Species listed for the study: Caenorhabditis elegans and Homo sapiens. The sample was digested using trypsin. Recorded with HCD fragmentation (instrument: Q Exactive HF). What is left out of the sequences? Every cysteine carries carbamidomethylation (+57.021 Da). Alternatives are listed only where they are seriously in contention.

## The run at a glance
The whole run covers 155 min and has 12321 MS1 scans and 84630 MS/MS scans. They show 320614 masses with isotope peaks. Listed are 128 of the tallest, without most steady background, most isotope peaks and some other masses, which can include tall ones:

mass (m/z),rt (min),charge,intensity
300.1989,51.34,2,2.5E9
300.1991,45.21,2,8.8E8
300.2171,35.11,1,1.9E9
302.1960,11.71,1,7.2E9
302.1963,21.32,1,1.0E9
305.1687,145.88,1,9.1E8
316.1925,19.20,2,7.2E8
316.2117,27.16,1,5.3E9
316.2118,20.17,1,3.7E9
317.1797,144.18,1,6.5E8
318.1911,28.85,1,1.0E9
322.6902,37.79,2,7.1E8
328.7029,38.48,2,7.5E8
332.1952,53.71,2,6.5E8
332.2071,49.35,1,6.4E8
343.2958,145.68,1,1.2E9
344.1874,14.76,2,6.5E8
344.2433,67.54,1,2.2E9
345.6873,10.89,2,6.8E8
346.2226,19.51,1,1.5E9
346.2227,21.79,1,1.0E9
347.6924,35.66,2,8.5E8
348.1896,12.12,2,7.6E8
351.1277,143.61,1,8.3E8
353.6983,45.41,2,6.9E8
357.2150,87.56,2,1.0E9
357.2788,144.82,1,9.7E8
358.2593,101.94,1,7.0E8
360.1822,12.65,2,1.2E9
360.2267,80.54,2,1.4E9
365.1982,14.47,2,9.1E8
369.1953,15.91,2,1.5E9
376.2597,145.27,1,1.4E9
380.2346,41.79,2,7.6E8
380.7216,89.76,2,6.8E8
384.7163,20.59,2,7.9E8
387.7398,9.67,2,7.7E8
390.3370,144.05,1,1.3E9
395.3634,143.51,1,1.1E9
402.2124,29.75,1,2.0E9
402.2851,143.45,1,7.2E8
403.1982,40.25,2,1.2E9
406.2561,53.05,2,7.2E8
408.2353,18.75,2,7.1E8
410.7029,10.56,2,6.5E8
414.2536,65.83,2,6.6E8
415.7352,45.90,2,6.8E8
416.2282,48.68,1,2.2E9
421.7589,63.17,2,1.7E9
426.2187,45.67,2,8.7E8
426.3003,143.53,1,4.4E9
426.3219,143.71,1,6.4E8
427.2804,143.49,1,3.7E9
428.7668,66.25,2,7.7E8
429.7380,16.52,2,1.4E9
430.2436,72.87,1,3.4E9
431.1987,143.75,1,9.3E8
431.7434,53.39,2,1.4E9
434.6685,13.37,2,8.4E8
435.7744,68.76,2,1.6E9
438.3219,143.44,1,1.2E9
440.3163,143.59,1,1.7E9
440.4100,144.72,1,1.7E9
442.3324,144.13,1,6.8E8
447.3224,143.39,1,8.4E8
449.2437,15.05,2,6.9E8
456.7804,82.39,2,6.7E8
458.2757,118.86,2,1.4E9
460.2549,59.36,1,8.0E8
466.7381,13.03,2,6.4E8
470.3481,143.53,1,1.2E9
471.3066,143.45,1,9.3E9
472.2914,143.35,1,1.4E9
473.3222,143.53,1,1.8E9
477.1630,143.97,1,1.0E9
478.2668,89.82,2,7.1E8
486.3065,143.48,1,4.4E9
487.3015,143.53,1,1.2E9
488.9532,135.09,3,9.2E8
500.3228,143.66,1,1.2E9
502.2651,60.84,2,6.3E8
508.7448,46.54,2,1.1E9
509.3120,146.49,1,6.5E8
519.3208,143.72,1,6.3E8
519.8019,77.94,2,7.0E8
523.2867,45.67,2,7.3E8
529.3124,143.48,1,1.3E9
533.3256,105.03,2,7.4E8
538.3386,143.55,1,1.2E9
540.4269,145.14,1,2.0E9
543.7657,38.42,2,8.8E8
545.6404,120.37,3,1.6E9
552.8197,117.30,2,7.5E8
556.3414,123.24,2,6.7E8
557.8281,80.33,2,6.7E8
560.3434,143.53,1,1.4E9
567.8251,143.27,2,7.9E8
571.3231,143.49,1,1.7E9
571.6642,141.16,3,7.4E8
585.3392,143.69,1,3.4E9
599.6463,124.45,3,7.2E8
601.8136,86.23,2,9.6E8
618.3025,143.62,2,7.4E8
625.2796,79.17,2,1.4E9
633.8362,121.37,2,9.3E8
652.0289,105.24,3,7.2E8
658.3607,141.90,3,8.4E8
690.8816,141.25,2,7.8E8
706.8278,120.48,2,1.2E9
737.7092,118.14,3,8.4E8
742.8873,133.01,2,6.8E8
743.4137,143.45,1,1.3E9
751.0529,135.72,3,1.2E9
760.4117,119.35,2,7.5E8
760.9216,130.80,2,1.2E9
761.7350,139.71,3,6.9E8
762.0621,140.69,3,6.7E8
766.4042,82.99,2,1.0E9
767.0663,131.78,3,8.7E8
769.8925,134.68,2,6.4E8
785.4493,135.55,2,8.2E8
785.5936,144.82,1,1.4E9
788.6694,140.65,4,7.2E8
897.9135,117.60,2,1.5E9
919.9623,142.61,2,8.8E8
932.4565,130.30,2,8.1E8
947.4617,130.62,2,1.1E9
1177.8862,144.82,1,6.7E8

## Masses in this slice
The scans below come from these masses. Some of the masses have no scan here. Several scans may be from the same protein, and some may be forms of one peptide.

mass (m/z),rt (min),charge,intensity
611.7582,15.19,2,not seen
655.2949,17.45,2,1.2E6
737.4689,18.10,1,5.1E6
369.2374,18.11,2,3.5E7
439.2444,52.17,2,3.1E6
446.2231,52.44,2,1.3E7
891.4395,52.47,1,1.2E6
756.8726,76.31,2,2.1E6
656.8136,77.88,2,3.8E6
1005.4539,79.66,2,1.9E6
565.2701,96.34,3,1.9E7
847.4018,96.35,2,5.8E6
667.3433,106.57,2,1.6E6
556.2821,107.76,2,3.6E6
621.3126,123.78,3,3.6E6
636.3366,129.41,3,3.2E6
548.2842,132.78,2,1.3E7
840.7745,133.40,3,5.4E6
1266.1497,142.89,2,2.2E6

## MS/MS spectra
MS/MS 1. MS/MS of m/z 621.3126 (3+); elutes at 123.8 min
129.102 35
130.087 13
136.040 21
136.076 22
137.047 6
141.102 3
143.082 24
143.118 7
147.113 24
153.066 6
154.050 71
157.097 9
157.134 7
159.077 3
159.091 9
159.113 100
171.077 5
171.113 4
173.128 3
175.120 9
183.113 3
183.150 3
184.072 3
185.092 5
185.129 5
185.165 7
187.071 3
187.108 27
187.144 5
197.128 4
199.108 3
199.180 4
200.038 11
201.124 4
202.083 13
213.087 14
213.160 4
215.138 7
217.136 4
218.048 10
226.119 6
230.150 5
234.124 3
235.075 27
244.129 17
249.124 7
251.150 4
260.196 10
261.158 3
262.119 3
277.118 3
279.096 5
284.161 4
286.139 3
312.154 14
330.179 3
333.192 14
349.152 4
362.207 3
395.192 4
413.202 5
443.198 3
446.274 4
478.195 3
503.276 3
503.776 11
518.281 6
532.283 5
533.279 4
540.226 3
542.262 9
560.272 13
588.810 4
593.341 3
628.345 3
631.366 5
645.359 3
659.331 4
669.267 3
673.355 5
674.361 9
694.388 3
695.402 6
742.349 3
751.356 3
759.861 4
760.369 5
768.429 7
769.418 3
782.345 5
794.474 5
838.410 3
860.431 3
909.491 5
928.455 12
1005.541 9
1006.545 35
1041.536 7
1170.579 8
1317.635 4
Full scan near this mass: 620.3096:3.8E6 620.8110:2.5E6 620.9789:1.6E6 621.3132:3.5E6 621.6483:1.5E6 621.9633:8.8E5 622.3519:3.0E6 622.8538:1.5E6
ID: SVGVSNFEICHLEELK via the M+1 peak [near certain]
Annotated peaks:
y1: 147.113
y2: 260.196
y4: 518.281
y5: 631.366
y6: 768.429
y7: 928.455
y8: 1041.536
y9: 1170.579
y10: 1317.635
y10²⁺: 659.331
y12²⁺: 759.861
b2: 187.108
b3: 244.129
y1-H2O: 129.102
y1-NH3: 130.087
y12-NH3²⁺: 751.356
b3-H2O: 226.119
a2: 159.113
internal SNF: 349.152
internal SNFE: 478.195
internal EICH: 540.226
y12²⁺ 13C: 760.369

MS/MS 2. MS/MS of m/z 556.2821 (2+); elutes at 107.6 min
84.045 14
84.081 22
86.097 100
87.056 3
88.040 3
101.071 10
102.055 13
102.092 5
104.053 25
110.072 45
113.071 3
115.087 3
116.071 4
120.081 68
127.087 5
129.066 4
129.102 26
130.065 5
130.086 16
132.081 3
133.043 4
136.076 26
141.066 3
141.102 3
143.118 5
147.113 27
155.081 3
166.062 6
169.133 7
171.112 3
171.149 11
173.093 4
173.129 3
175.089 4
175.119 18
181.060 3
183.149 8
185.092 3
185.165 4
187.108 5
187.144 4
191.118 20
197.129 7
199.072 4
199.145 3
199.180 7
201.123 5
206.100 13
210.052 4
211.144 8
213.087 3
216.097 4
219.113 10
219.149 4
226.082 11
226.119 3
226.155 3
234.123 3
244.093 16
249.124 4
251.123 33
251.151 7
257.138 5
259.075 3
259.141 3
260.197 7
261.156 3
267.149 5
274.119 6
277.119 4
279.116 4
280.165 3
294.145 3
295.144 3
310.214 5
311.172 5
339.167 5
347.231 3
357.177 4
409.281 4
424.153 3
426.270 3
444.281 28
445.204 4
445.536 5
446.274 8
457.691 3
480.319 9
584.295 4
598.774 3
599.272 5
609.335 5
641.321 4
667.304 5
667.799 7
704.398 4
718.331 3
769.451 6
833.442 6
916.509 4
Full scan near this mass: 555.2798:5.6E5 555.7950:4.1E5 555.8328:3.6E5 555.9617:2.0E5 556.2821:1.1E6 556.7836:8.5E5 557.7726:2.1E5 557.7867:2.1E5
ID: MFEM[Oxidation]IPSLK [near certain]
Annotated peaks:
y1: 147.113
y2: 260.197
y3: 347.231
y4: 444.281
y6: 704.398
y7: 833.442
b2: 279.116
y1-H2O: 129.102
y1-NH3: 130.086
y4-H2O: 426.270
y8-CH4SO: 916.509
a2: 251.123
internal FEM[Oxidation]: 424.153
Imm-E-H2O: 84.045
Imm-K-NH3: 84.081
Imm-L/I: 86.097
Imm-E: 102.055
Imm-M: 104.053
Imm-F: 120.081

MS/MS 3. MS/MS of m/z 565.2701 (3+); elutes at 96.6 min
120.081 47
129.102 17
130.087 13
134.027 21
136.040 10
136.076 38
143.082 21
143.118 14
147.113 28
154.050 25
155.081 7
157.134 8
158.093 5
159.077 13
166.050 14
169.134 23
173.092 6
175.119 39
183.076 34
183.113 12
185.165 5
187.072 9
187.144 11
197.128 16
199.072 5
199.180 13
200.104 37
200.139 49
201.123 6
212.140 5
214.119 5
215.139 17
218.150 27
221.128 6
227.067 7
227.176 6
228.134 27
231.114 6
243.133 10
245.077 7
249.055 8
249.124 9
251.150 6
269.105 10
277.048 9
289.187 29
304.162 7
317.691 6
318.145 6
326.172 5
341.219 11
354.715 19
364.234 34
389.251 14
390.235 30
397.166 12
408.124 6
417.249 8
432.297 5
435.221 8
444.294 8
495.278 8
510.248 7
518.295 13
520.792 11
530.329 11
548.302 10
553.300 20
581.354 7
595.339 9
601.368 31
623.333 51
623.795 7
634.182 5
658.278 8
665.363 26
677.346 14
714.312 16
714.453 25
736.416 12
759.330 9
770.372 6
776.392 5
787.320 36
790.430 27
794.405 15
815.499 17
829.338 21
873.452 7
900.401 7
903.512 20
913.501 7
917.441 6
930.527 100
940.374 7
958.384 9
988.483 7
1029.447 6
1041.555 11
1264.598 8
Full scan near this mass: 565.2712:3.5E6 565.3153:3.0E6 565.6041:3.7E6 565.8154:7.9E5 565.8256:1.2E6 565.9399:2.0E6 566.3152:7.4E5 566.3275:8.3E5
ID: DAARDEEIEFETLR [very likely]
Annotated peaks:
y1: 175.119
y3: 389.251
y4: 518.295
y5: 665.363
y6: 794.405
b2: 187.072
b6: 658.278
b7: 787.320
b8: 900.401
b9: 1029.447
y1-NH3: 158.093
y6-H2O: 776.392
a2: 159.077
a7: 759.330
Imm-F: 120.081

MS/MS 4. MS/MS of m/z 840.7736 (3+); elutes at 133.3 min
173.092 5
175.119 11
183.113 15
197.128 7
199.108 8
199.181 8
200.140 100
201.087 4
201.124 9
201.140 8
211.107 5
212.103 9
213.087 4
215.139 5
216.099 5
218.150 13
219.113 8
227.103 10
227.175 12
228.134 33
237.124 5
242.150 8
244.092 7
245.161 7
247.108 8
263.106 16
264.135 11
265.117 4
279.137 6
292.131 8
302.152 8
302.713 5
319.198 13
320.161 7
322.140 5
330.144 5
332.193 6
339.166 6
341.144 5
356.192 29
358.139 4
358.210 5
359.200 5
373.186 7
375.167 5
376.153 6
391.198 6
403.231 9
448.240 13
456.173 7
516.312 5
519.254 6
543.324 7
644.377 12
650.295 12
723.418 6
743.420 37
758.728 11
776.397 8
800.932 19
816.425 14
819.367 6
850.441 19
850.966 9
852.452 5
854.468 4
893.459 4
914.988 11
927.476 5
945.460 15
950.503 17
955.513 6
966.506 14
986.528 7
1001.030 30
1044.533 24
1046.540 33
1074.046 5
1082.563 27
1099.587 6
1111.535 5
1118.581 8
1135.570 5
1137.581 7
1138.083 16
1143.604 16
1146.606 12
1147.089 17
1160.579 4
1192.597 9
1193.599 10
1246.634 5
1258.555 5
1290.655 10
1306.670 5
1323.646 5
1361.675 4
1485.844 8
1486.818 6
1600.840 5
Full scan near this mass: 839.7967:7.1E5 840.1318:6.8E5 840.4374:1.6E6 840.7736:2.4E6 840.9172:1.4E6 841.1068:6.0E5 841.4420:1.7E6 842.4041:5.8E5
ID: NIQYTAEVN[Deamidated]GRLIPVSISDETAK via the M+1 peak [very likely]
Annotated peaks:
y2: 218.150
y3: 319.198
y4: 448.240
y6: 650.295
y10: 1046.540
y14: 1485.844
y14²⁺: 743.420
y15: 1600.840
y15²⁺: 800.932
y17²⁺: 914.988
y18²⁺: 950.503
y19²⁺: 1001.030
y20²⁺: 1082.563
y21²⁺: 1146.606
b2: 228.134
b3: 356.192
b4: 519.254
y2-NH3: 201.124
y7-H2O²⁺: 373.186
y20-NH3²⁺: 1074.046
y21-H2O²⁺: 1137.581
y21-NH3²⁺: 1138.083
b2-NH3: 211.107
b3-NH3: 339.166
a2: 200.140
internal TA: 173.092
internal PV: 197.128
internal LI-CO: 199.181
internal AE: 201.087
internal LI: 227.175
internal YT-CO: 237.124
internal IQ: 242.150
internal YT-H2O: 247.108
internal QY-CO: 264.135
internal YT: 265.117
internal QY: 292.131

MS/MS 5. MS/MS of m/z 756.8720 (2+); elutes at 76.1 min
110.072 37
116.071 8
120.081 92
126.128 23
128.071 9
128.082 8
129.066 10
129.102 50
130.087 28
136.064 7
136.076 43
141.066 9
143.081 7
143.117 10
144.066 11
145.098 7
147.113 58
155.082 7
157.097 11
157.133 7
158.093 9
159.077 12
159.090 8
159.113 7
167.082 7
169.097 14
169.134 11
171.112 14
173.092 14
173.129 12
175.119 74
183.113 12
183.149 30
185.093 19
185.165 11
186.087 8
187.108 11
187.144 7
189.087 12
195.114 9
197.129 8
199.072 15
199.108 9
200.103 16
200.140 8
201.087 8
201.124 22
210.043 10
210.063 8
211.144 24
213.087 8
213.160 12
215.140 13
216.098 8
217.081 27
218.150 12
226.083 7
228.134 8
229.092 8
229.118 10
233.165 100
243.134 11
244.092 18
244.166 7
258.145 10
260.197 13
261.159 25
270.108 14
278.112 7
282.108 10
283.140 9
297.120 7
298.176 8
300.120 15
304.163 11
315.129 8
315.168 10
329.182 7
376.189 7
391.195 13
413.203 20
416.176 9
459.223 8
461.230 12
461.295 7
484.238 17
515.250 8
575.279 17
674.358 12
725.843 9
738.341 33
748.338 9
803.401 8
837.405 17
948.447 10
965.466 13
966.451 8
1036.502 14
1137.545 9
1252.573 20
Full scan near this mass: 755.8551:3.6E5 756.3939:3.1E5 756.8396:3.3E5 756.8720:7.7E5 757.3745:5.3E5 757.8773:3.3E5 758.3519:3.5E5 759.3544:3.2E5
ID: FIDTAQVYNNEAK [near certain]
Annotated peaks:
y1: 147.113
y2: 218.150
y4: 461.230
y5: 575.279
y6: 738.341
y7: 837.405
y8: 965.466
y9: 1036.502
y10: 1137.545
y11: 1252.573
b2: 261.159
b3: 376.189
y1-H2O: 129.102
y1-NH3: 130.087
y2-H2O: 200.140
y2-NH3: 201.124
y3-H2O: 329.182
y8-NH3: 948.447
b4-H2O: 459.223
a2: 233.165
internal NEA-H2O: 297.120
internal NEA: 315.129
internal QVY: 391.195
internal DTAQ: 416.176
Imm-F: 120.081
Imm-Y: 136.076

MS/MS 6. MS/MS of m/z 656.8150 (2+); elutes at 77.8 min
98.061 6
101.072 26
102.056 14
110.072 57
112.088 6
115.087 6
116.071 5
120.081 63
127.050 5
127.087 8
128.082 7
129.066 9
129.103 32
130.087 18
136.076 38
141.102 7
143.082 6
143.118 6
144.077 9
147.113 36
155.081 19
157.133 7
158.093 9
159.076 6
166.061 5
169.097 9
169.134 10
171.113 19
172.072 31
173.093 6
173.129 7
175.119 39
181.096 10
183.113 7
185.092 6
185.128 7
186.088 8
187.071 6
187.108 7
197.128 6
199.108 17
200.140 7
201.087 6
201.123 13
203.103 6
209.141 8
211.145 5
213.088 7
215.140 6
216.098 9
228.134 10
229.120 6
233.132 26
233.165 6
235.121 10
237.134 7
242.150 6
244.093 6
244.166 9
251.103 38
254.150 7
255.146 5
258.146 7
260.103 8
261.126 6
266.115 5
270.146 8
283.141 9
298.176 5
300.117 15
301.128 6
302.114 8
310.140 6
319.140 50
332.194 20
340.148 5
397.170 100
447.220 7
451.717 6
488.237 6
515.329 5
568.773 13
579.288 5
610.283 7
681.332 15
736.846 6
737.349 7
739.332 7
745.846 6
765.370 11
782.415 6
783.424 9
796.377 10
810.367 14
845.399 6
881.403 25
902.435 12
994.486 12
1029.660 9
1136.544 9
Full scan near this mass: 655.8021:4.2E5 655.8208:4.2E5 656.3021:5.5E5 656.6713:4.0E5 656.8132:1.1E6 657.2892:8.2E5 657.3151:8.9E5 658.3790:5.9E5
ID: NGFLAAEYDGQK [near certain]
Annotated peaks:
y1: 147.113
y3: 332.194
y4: 447.220
y5: 610.283
y6: 739.332
y7: 810.367
y8: 881.403
y9: 994.486
b2: 172.072
b3: 319.140
y1-H2O: 129.103
y1-NH3: 130.087
y2-NH3: 258.146
y7-NH3²⁺: 397.170
b3-H2O: 301.128
b3-NH3: 302.114
a2: 144.077
Imm-Q: 101.072
Imm-E: 102.056
Imm-F: 120.081
Imm-Y: 136.076

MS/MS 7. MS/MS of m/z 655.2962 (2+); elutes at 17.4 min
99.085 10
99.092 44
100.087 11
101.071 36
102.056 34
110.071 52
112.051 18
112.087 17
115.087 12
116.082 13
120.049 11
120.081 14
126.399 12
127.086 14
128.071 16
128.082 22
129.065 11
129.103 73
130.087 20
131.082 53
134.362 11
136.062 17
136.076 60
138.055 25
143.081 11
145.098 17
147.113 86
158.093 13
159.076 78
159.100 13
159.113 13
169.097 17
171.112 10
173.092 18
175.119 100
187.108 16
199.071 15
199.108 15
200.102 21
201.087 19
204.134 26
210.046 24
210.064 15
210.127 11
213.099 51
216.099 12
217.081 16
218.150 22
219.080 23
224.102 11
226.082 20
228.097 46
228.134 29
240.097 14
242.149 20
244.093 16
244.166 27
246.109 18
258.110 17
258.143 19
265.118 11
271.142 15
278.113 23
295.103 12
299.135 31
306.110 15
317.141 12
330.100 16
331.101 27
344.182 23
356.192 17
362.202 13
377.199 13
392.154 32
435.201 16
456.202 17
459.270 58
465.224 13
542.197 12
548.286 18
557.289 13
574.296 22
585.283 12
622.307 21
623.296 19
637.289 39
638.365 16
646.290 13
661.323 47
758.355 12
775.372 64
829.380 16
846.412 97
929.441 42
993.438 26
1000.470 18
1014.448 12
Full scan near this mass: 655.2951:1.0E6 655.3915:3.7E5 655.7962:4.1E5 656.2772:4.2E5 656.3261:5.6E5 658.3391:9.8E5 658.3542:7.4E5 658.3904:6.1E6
ID: SASAM[Oxidation]ANSDANVR [near certain]
Annotated peaks:
y1: 175.119
y4: 459.270
y5: 574.296
y6: 661.323
y7: 775.372
y8: 846.412
y9: 993.438
b2: 159.076
b3: 246.109
b4: 317.141
y1-NH3: 158.093
y7-NH3: 758.355
y8-NH3: 829.380
y9-CH4SO: 929.441
b3-H2O: 228.097
b4-H2O: 299.135
a2: 131.082
precursor-CH4SO²⁺: 623.296
precursor-H2O²⁺: 646.290
internal SAM[Oxidation]: 306.110
Imm-R-NH3: 112.087

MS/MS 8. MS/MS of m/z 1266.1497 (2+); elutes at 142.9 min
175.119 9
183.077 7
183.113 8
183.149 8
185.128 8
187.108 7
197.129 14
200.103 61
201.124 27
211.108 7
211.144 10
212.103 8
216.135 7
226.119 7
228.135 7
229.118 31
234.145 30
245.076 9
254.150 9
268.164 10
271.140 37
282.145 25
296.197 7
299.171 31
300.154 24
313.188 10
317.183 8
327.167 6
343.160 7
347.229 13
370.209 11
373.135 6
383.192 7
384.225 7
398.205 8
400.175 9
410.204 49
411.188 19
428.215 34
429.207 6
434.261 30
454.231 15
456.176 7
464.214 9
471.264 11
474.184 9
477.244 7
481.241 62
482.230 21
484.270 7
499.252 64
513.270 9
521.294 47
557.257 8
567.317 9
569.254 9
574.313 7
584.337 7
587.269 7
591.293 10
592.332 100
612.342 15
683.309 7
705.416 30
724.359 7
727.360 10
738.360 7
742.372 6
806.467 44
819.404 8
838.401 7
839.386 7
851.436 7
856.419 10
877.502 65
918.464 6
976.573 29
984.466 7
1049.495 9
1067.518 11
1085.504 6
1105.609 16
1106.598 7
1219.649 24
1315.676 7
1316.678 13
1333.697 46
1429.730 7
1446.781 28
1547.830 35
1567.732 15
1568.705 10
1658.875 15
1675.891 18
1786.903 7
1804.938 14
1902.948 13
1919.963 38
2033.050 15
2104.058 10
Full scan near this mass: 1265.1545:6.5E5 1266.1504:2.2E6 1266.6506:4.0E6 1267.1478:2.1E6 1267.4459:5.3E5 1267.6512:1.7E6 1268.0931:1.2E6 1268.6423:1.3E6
ID: EVAQAIDEQTLNNEVATIASSLSK [near certain]
Annotated peaks:
y2: 234.145
y3: 347.229
y4: 434.261
y5: 521.294
y6: 592.332
y7: 705.416
y8: 806.467
y9: 877.502
y10: 976.573
y11: 1105.609
y12: 1219.649
y13: 1333.697
y14: 1446.781
y15: 1547.830
y16: 1675.891
y17: 1804.938
y18: 1919.963
y19: 2033.050
y20: 2104.058
b2: 229.118
b3: 300.154
b4: 428.215
b5: 499.252
b6: 612.342
b7: 727.360
b9: 984.466
b10: 1085.504
y2-H2O: 216.135
y6-H2O: 574.313
y13-H2O: 1315.676
y13-NH3: 1316.678
y16-NH3: 1658.875
y17-H2O: 1786.903
y18-NH3: 1902.948
b2-H2O: 211.108
b3-H2O: 282.145
b4-H2O: 410.204
b4-NH3: 411.188
b5-H2O: 481.241
b5-NH3: 482.230
b8-H2O: 838.401
b8-NH3: 839.386
a2: 201.124
a6: 584.337
internal AI: 185.128
internal AQ: 200.103
internal LN: 228.135
internal DE: 245.076
internal AQA: 271.140
internal VAQ: 299.171
internal QAI: 313.188
internal NEV: 343.160
internal VAQA: 370.209
internal DEQ: 373.135
internal AQAI: 384.225
internal DEQT: 474.184

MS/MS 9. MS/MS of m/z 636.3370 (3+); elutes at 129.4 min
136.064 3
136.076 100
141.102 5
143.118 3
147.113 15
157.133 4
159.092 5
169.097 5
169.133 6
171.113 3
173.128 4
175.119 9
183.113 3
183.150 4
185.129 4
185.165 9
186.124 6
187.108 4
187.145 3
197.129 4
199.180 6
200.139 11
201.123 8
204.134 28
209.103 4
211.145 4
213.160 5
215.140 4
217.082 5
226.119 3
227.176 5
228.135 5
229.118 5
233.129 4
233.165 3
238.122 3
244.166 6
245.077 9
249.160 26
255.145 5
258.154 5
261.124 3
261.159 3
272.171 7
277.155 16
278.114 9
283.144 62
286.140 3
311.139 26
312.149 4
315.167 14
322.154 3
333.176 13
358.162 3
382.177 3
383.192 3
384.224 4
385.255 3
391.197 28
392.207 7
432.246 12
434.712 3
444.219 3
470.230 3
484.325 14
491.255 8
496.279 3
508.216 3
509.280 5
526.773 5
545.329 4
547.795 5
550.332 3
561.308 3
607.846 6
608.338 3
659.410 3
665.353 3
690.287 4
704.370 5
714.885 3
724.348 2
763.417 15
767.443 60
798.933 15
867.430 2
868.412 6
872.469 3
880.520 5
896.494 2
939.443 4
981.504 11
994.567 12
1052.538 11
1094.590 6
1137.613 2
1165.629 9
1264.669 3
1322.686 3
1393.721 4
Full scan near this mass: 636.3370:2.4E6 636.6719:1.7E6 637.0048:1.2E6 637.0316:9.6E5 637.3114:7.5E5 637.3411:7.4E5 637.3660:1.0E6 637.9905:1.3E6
ID: YFAPVDDRDAVLIVEGK [near certain]
Annotated peaks:
y1: 147.113
y2: 204.134
y3: 333.176
y4: 432.246
y5: 545.329
y10²⁺: 550.332
y11²⁺: 607.846
y12²⁺: 665.353
y13²⁺: 714.885
y14²⁺: 763.417
y14³⁺: 509.280
y15²⁺: 798.933
y16²⁺: 872.469
b2: 311.139
b3: 382.177
y2-H2O: 186.124
y2-NH3: 187.108
y3-H2O: 315.167
a2: 283.144
internal DAV: 286.140
internal APVD: 383.192
Imm-Y: 136.076

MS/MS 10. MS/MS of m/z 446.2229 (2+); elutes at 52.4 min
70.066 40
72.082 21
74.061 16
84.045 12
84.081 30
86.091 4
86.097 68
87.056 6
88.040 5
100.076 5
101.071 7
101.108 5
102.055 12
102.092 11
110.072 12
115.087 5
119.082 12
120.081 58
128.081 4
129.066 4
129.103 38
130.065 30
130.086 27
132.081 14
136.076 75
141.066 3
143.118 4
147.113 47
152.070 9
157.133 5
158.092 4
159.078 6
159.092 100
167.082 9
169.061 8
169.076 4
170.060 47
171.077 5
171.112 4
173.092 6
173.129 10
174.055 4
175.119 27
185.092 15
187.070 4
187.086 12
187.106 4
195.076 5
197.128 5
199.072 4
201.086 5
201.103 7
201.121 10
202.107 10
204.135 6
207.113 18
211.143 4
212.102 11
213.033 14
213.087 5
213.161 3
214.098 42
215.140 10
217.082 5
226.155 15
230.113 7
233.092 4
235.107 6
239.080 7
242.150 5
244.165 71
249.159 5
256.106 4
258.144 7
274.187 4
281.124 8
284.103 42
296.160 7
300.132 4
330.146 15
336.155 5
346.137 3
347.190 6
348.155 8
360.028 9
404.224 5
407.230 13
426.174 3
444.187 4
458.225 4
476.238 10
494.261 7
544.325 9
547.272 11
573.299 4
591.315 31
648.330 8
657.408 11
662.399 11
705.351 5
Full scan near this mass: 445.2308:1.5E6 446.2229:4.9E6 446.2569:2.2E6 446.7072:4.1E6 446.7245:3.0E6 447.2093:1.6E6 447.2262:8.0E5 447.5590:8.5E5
ID: WNPSYPK [near certain]
Annotated peaks:
y1: 147.113
y2: 244.165
y3: 407.230
y4: 494.261
y5: 591.315
y5²⁺: 296.160
y6: 705.351
y1-H2O: 129.103
y1-NH3: 130.086
y2-H2O: 226.155
y5-H2O: 573.299
b2-NH3: 284.103
internal PSY-H2O: 330.146
internal PSY: 348.155
Imm-P: 70.066
Imm-K-NH3: 84.081
Imm-N: 87.056
Imm-K: 101.108
Imm-Y: 136.076
Imm-W: 159.092

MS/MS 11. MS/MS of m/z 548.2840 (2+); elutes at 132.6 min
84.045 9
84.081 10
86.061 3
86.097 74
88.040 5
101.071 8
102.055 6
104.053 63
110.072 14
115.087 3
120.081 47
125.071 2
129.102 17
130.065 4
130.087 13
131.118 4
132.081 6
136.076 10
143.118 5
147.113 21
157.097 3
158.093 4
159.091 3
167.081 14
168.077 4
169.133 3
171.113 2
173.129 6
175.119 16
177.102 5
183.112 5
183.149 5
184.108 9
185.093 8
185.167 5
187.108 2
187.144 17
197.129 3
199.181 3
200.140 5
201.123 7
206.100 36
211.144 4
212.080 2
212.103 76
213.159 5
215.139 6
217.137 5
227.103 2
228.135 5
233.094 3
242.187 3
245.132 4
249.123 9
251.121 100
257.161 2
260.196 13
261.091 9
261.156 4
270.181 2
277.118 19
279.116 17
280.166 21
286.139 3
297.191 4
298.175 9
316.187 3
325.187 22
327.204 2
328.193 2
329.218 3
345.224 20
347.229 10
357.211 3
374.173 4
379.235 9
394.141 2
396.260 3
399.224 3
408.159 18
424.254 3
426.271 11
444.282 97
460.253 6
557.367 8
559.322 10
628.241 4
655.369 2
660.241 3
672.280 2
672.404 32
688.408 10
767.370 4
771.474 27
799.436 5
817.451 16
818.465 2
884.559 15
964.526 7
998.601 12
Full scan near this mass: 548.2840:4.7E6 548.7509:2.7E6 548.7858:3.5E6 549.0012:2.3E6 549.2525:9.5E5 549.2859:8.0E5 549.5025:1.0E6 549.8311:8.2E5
Against scan 2, this peptide measures about 16.00 Da lighter. The peaks in common include scan 2's b2, y1, y2, y3 and y4. Shifted by that mass: that scan's y6 to 688.408, y7 to 817.451.
ID: MFEMIPSLK [near certain]
Annotated peaks:
y1: 147.113
y2: 260.196
y3: 347.229
y4: 444.282
y5: 557.367
y6: 688.408
y7: 817.451
y8: 964.526
b2: 279.116
b3: 408.159
y1-H2O: 129.102
y1-NH3: 130.087
y2-H2O: 242.187
y3-H2O: 329.218
y4-H2O: 426.271
y5-H2O²⁺: 270.181
y7-H2O: 799.436
a2: 251.121
internal PS-CO: 157.097
internal PS-H2O: 167.081
internal SL-CO: 173.129
internal SL-H2O: 183.112
internal IP-CO: 183.149
internal PS: 185.093
internal SL: 201.123
internal IP: 211.144
internal MI-CO: 217.137
internal EM-CO: 233.094
internal MI: 245.132
internal FE-CO: 249.123
internal EM: 261.091
internal FE: 277.118
internal IPS-H2O: 280.166
internal IPS: 298.175
internal EMI: 374.173
Imm-E-H2O: 84.045
Imm-K-NH3: 84.081
Imm-L/I: 86.097
Imm-E: 102.055
Imm-M: 104.053
Imm-F: 120.081

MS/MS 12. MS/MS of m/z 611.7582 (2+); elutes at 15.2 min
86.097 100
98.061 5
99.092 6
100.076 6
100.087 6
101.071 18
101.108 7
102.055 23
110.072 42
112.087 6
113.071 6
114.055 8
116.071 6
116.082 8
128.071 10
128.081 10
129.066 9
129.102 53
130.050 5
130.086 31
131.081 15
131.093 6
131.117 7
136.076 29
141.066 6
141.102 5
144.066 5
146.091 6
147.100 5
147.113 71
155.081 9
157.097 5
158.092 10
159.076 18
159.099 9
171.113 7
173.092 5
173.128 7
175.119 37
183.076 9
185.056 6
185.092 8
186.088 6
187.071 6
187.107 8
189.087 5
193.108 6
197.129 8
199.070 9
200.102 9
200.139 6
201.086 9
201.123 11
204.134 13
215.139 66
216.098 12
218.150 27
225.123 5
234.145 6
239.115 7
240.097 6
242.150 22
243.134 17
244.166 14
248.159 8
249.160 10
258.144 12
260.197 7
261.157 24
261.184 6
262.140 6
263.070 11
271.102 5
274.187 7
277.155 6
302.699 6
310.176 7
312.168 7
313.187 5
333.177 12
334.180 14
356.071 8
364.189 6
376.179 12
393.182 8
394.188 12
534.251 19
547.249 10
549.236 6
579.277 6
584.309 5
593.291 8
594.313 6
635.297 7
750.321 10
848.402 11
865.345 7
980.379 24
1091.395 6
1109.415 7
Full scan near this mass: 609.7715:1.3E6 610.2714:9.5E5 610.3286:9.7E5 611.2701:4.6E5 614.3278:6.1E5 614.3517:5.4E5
ID: LEDDDTGTDGGK [near certain]
Annotated peaks:
y1: 147.113
y2: 204.134
y3: 261.157
y4: 376.179
y6: 534.251
y7: 635.297
y8: 750.321
y9: 865.345
y10: 980.379
y11: 1109.415
b2: 243.134
y1-H2O: 129.102
y1-NH3: 130.086
y2-NH3: 187.107
y11-H2O: 1091.395
b2-H2O: 225.123
a2: 215.139
Imm-L/I: 86.097
Imm-K: 101.108
Imm-E: 102.055

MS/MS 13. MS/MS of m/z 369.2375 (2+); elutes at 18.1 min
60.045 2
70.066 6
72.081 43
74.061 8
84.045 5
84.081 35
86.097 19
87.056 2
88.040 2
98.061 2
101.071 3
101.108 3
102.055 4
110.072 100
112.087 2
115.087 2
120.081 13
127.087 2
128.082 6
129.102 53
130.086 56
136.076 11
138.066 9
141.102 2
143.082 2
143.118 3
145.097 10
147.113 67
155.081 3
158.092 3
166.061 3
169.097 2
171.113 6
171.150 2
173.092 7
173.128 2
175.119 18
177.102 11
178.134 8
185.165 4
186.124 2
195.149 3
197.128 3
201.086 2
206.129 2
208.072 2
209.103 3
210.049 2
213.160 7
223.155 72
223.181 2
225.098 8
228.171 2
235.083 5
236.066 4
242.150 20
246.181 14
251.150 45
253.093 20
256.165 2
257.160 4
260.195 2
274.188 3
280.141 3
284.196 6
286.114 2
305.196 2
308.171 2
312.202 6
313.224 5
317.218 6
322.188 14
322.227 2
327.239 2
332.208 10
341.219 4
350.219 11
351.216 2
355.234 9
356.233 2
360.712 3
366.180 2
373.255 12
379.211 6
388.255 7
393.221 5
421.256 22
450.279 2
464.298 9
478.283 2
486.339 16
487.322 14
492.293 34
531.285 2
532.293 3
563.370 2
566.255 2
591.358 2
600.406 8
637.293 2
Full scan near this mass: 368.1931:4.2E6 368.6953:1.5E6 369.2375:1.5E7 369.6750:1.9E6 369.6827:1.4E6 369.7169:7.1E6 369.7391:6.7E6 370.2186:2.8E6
ID: HIVAAVK [near certain]
Annotated peaks:
y1: 147.113
y2: 246.181
y3: 317.218
y4: 388.255
y5: 487.322
y6: 600.406
b2: 251.150
b3: 350.219
b4: 421.256
b5: 492.293
b6: 591.358
y1-H2O: 129.102
y1-NH3: 130.086
y2-H2O: 228.171
b3-H2O: 332.208
a2: 223.155
a3: 322.227
a5: 464.298
a6: 563.370
internal AA-CO: 115.087
internal AA: 143.082
internal VA-CO: 143.118
internal VA: 171.113
internal IV-CO: 185.165
internal IV: 213.160
internal VAA: 242.150
internal IVA: 284.196
internal VAAV: 341.219
internal IVAA: 355.234
Imm-V: 72.081
Imm-K-NH3: 84.081
Imm-L/I: 86.097
Imm-K: 101.108
Imm-H: 110.072

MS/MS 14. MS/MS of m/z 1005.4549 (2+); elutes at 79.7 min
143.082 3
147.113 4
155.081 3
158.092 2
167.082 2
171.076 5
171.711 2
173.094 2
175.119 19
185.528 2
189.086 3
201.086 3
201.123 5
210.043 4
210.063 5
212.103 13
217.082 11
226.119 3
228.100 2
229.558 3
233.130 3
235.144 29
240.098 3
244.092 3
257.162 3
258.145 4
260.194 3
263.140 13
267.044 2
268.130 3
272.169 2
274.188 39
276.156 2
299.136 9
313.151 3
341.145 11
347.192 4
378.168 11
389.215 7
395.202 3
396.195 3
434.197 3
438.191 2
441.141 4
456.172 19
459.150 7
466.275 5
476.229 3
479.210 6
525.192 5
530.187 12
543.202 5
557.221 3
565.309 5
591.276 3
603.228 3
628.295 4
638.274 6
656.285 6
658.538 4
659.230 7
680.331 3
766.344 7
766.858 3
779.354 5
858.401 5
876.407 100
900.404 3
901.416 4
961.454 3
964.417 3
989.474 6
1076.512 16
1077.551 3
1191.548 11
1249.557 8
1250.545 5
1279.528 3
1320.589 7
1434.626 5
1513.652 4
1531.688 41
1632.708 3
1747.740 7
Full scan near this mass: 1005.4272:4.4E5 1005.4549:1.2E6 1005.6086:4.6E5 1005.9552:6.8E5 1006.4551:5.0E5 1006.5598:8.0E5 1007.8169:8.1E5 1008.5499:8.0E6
ID: YVDTPNEDSIPSTSDDVR [near certain]
Annotated peaks:
y1: 175.119
y2: 274.188
y3: 389.215
y5: 591.276
y7: 779.354
y8: 876.407
y9: 989.474
y10: 1076.512
y11: 1191.548
y12: 1320.589
y13: 1434.626
y14: 1531.688
y14²⁺: 766.344
y15: 1632.708
y16: 1747.740
b2: 263.140
b3: 378.168
b4: 479.210
y1-NH3: 158.092
y2-NH3: 257.162
y8-H2O: 858.401
y14-H2O: 1513.652
a2: 235.144
internal ST-H2O: 171.076
internal ST: 189.086
internal SI: 201.123
internal PN: 212.103
internal DT: 217.082
internal NE: 244.092
internal TPN: 313.151
internal PNE: 341.145
internal PNED: 456.172
internal PNEDS: 543.202
internal PSTSDD: 603.228
internal PNEDSI: 656.285

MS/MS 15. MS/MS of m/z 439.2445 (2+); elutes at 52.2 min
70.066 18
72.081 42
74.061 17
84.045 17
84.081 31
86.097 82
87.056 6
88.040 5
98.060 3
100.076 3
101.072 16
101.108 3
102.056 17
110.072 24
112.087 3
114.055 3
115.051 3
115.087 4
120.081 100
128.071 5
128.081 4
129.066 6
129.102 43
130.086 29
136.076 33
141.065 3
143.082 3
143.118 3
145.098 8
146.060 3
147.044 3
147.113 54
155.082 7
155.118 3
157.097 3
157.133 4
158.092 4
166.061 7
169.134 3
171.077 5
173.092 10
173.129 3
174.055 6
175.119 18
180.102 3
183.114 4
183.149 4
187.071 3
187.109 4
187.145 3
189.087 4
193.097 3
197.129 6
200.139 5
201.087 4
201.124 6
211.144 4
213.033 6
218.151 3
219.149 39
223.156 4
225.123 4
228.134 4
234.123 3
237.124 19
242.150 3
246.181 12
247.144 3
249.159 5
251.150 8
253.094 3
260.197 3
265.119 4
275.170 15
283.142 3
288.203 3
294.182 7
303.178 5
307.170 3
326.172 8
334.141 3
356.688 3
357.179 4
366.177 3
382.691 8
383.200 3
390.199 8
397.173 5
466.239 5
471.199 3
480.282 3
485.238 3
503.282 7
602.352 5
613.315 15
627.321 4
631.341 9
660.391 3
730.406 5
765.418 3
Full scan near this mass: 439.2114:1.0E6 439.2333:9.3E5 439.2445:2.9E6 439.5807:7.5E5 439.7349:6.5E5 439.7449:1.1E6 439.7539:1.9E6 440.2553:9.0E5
ID: FVQLDGAK [near certain]
Annotated peaks:
y1: 147.113
y2: 218.151
y3: 275.170
y4: 390.199
y5: 503.282
y6: 631.341
y7: 730.406
b2: 247.144
y1-H2O: 129.102
y1-NH3: 130.086
y2-H2O: 200.139
y2-NH3: 201.124
y6-H2O²⁺: 307.170
a2: 219.149
internal GA: 129.066
internal VQ: 228.134
internal QL: 242.150
internal QLD: 357.179
Imm-V: 72.081
Imm-Q-NH3: 84.045
Imm-K-NH3: 84.081
Imm-L/I: 86.097
Imm-D: 88.040
Imm-Q: 101.072
Imm-K: 101.108
Imm-F: 120.081

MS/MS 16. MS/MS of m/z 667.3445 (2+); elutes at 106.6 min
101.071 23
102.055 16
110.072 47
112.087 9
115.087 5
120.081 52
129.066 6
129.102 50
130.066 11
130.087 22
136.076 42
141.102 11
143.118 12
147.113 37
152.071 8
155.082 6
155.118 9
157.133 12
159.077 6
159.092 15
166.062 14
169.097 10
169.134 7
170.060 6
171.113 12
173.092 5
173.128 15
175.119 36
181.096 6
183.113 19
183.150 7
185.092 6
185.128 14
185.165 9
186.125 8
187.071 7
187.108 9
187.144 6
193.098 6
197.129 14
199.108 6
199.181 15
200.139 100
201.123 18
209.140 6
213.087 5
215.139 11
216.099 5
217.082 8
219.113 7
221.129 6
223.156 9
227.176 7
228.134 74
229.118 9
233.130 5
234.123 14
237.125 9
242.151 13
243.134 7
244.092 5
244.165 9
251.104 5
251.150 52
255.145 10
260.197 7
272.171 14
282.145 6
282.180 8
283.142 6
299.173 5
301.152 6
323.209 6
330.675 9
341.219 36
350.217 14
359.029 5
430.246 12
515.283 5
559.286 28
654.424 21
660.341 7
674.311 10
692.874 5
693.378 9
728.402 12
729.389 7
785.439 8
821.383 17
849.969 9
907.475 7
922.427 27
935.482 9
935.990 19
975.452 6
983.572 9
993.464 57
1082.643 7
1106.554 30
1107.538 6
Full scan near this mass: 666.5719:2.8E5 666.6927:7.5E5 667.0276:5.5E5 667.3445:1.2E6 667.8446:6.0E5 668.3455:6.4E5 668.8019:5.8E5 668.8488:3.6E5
ID: NLIATFDESAPR [near certain]
Annotated peaks:
y1: 175.119
y2: 272.171
y5: 559.286
y6: 674.311
y7: 821.383
y8: 922.427
y9: 993.464
y10: 1106.554
b2: 228.134
b3: 341.219
y2-NH3: 255.145
y9-H2O: 975.452
b3-H2O: 323.209
a2: 200.139
Imm-E: 102.055
Imm-R-NH3: 112.087
Imm-F: 120.081

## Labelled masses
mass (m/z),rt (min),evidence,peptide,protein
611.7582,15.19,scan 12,LEDDDTGTDGGK,rpb-8
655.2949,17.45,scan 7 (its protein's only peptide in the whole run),SASAM[Oxidation]ANSDANVR,cdf-1 (rests on one peptide)
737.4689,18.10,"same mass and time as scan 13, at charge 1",HIVAAVK,tkt-1
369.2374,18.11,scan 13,HIVAAVK,tkt-1
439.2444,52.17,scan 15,FVQLDGAK,ekl-6
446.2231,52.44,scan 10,WNPSYPK,clec-63
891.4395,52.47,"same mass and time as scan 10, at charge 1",WNPSYPK,clec-63
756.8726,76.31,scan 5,FIDTAQVYNNEAK,C35D10.6
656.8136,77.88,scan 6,NGFLAAEYDGQK,clec-63
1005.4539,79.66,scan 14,YVDTPNEDSIPSTSDDVR,ekl-6
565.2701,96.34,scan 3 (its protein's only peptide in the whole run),DAARDEEIEFETLR,pix-1 (rests on one peptide)
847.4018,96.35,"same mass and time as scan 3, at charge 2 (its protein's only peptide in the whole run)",DAARDEEIEFETLR,pix-1 (rests on one peptide)
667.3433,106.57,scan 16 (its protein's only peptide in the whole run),NLIATFDESAPR,Glutaminyl-peptide cyclotransferase (G5EBT9) (rests on one peptide)
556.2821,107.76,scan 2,MFEM[Oxidation]IPSLK,T19H12.2 (or a close relative)
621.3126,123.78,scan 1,SVGVSNFEICHLEELK via the M+1 peak,C35D10.6
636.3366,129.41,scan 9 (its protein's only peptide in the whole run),YFAPVDDRDAVLIVEGK,btb-14 (rests on one peptide)
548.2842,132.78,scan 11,MFEMIPSLK,T19H12.2 (or a close relative)
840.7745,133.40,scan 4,NIQYTAEVN[Deamidated]GRLIPVSISDETAK via the M+1 peak,trap-4
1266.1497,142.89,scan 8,EVAQAIDEQTLNNEVATIASSLSK,Flo11 domain-containing protein (Q8I116)

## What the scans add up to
- Scans 1 and 5: 2 peptides of NADP-dependent oxidoreductase domain-containing protein (C35D10.6, Q18483). These scans cover residues 41-53 and 145-160 of its 287 residues.
- Scans 6 and 10: 2 peptides of C-type LECtin (clec-63, O45444). These scans cover residues 298-309 and 359-365 of its 411 residues.
- Scans 14 and 15: 2 peptides of RTP1_C1 domain-containing protein (ekl-6, Q22528). These scans cover residues 42-59 and 527-534 of its 964 residues.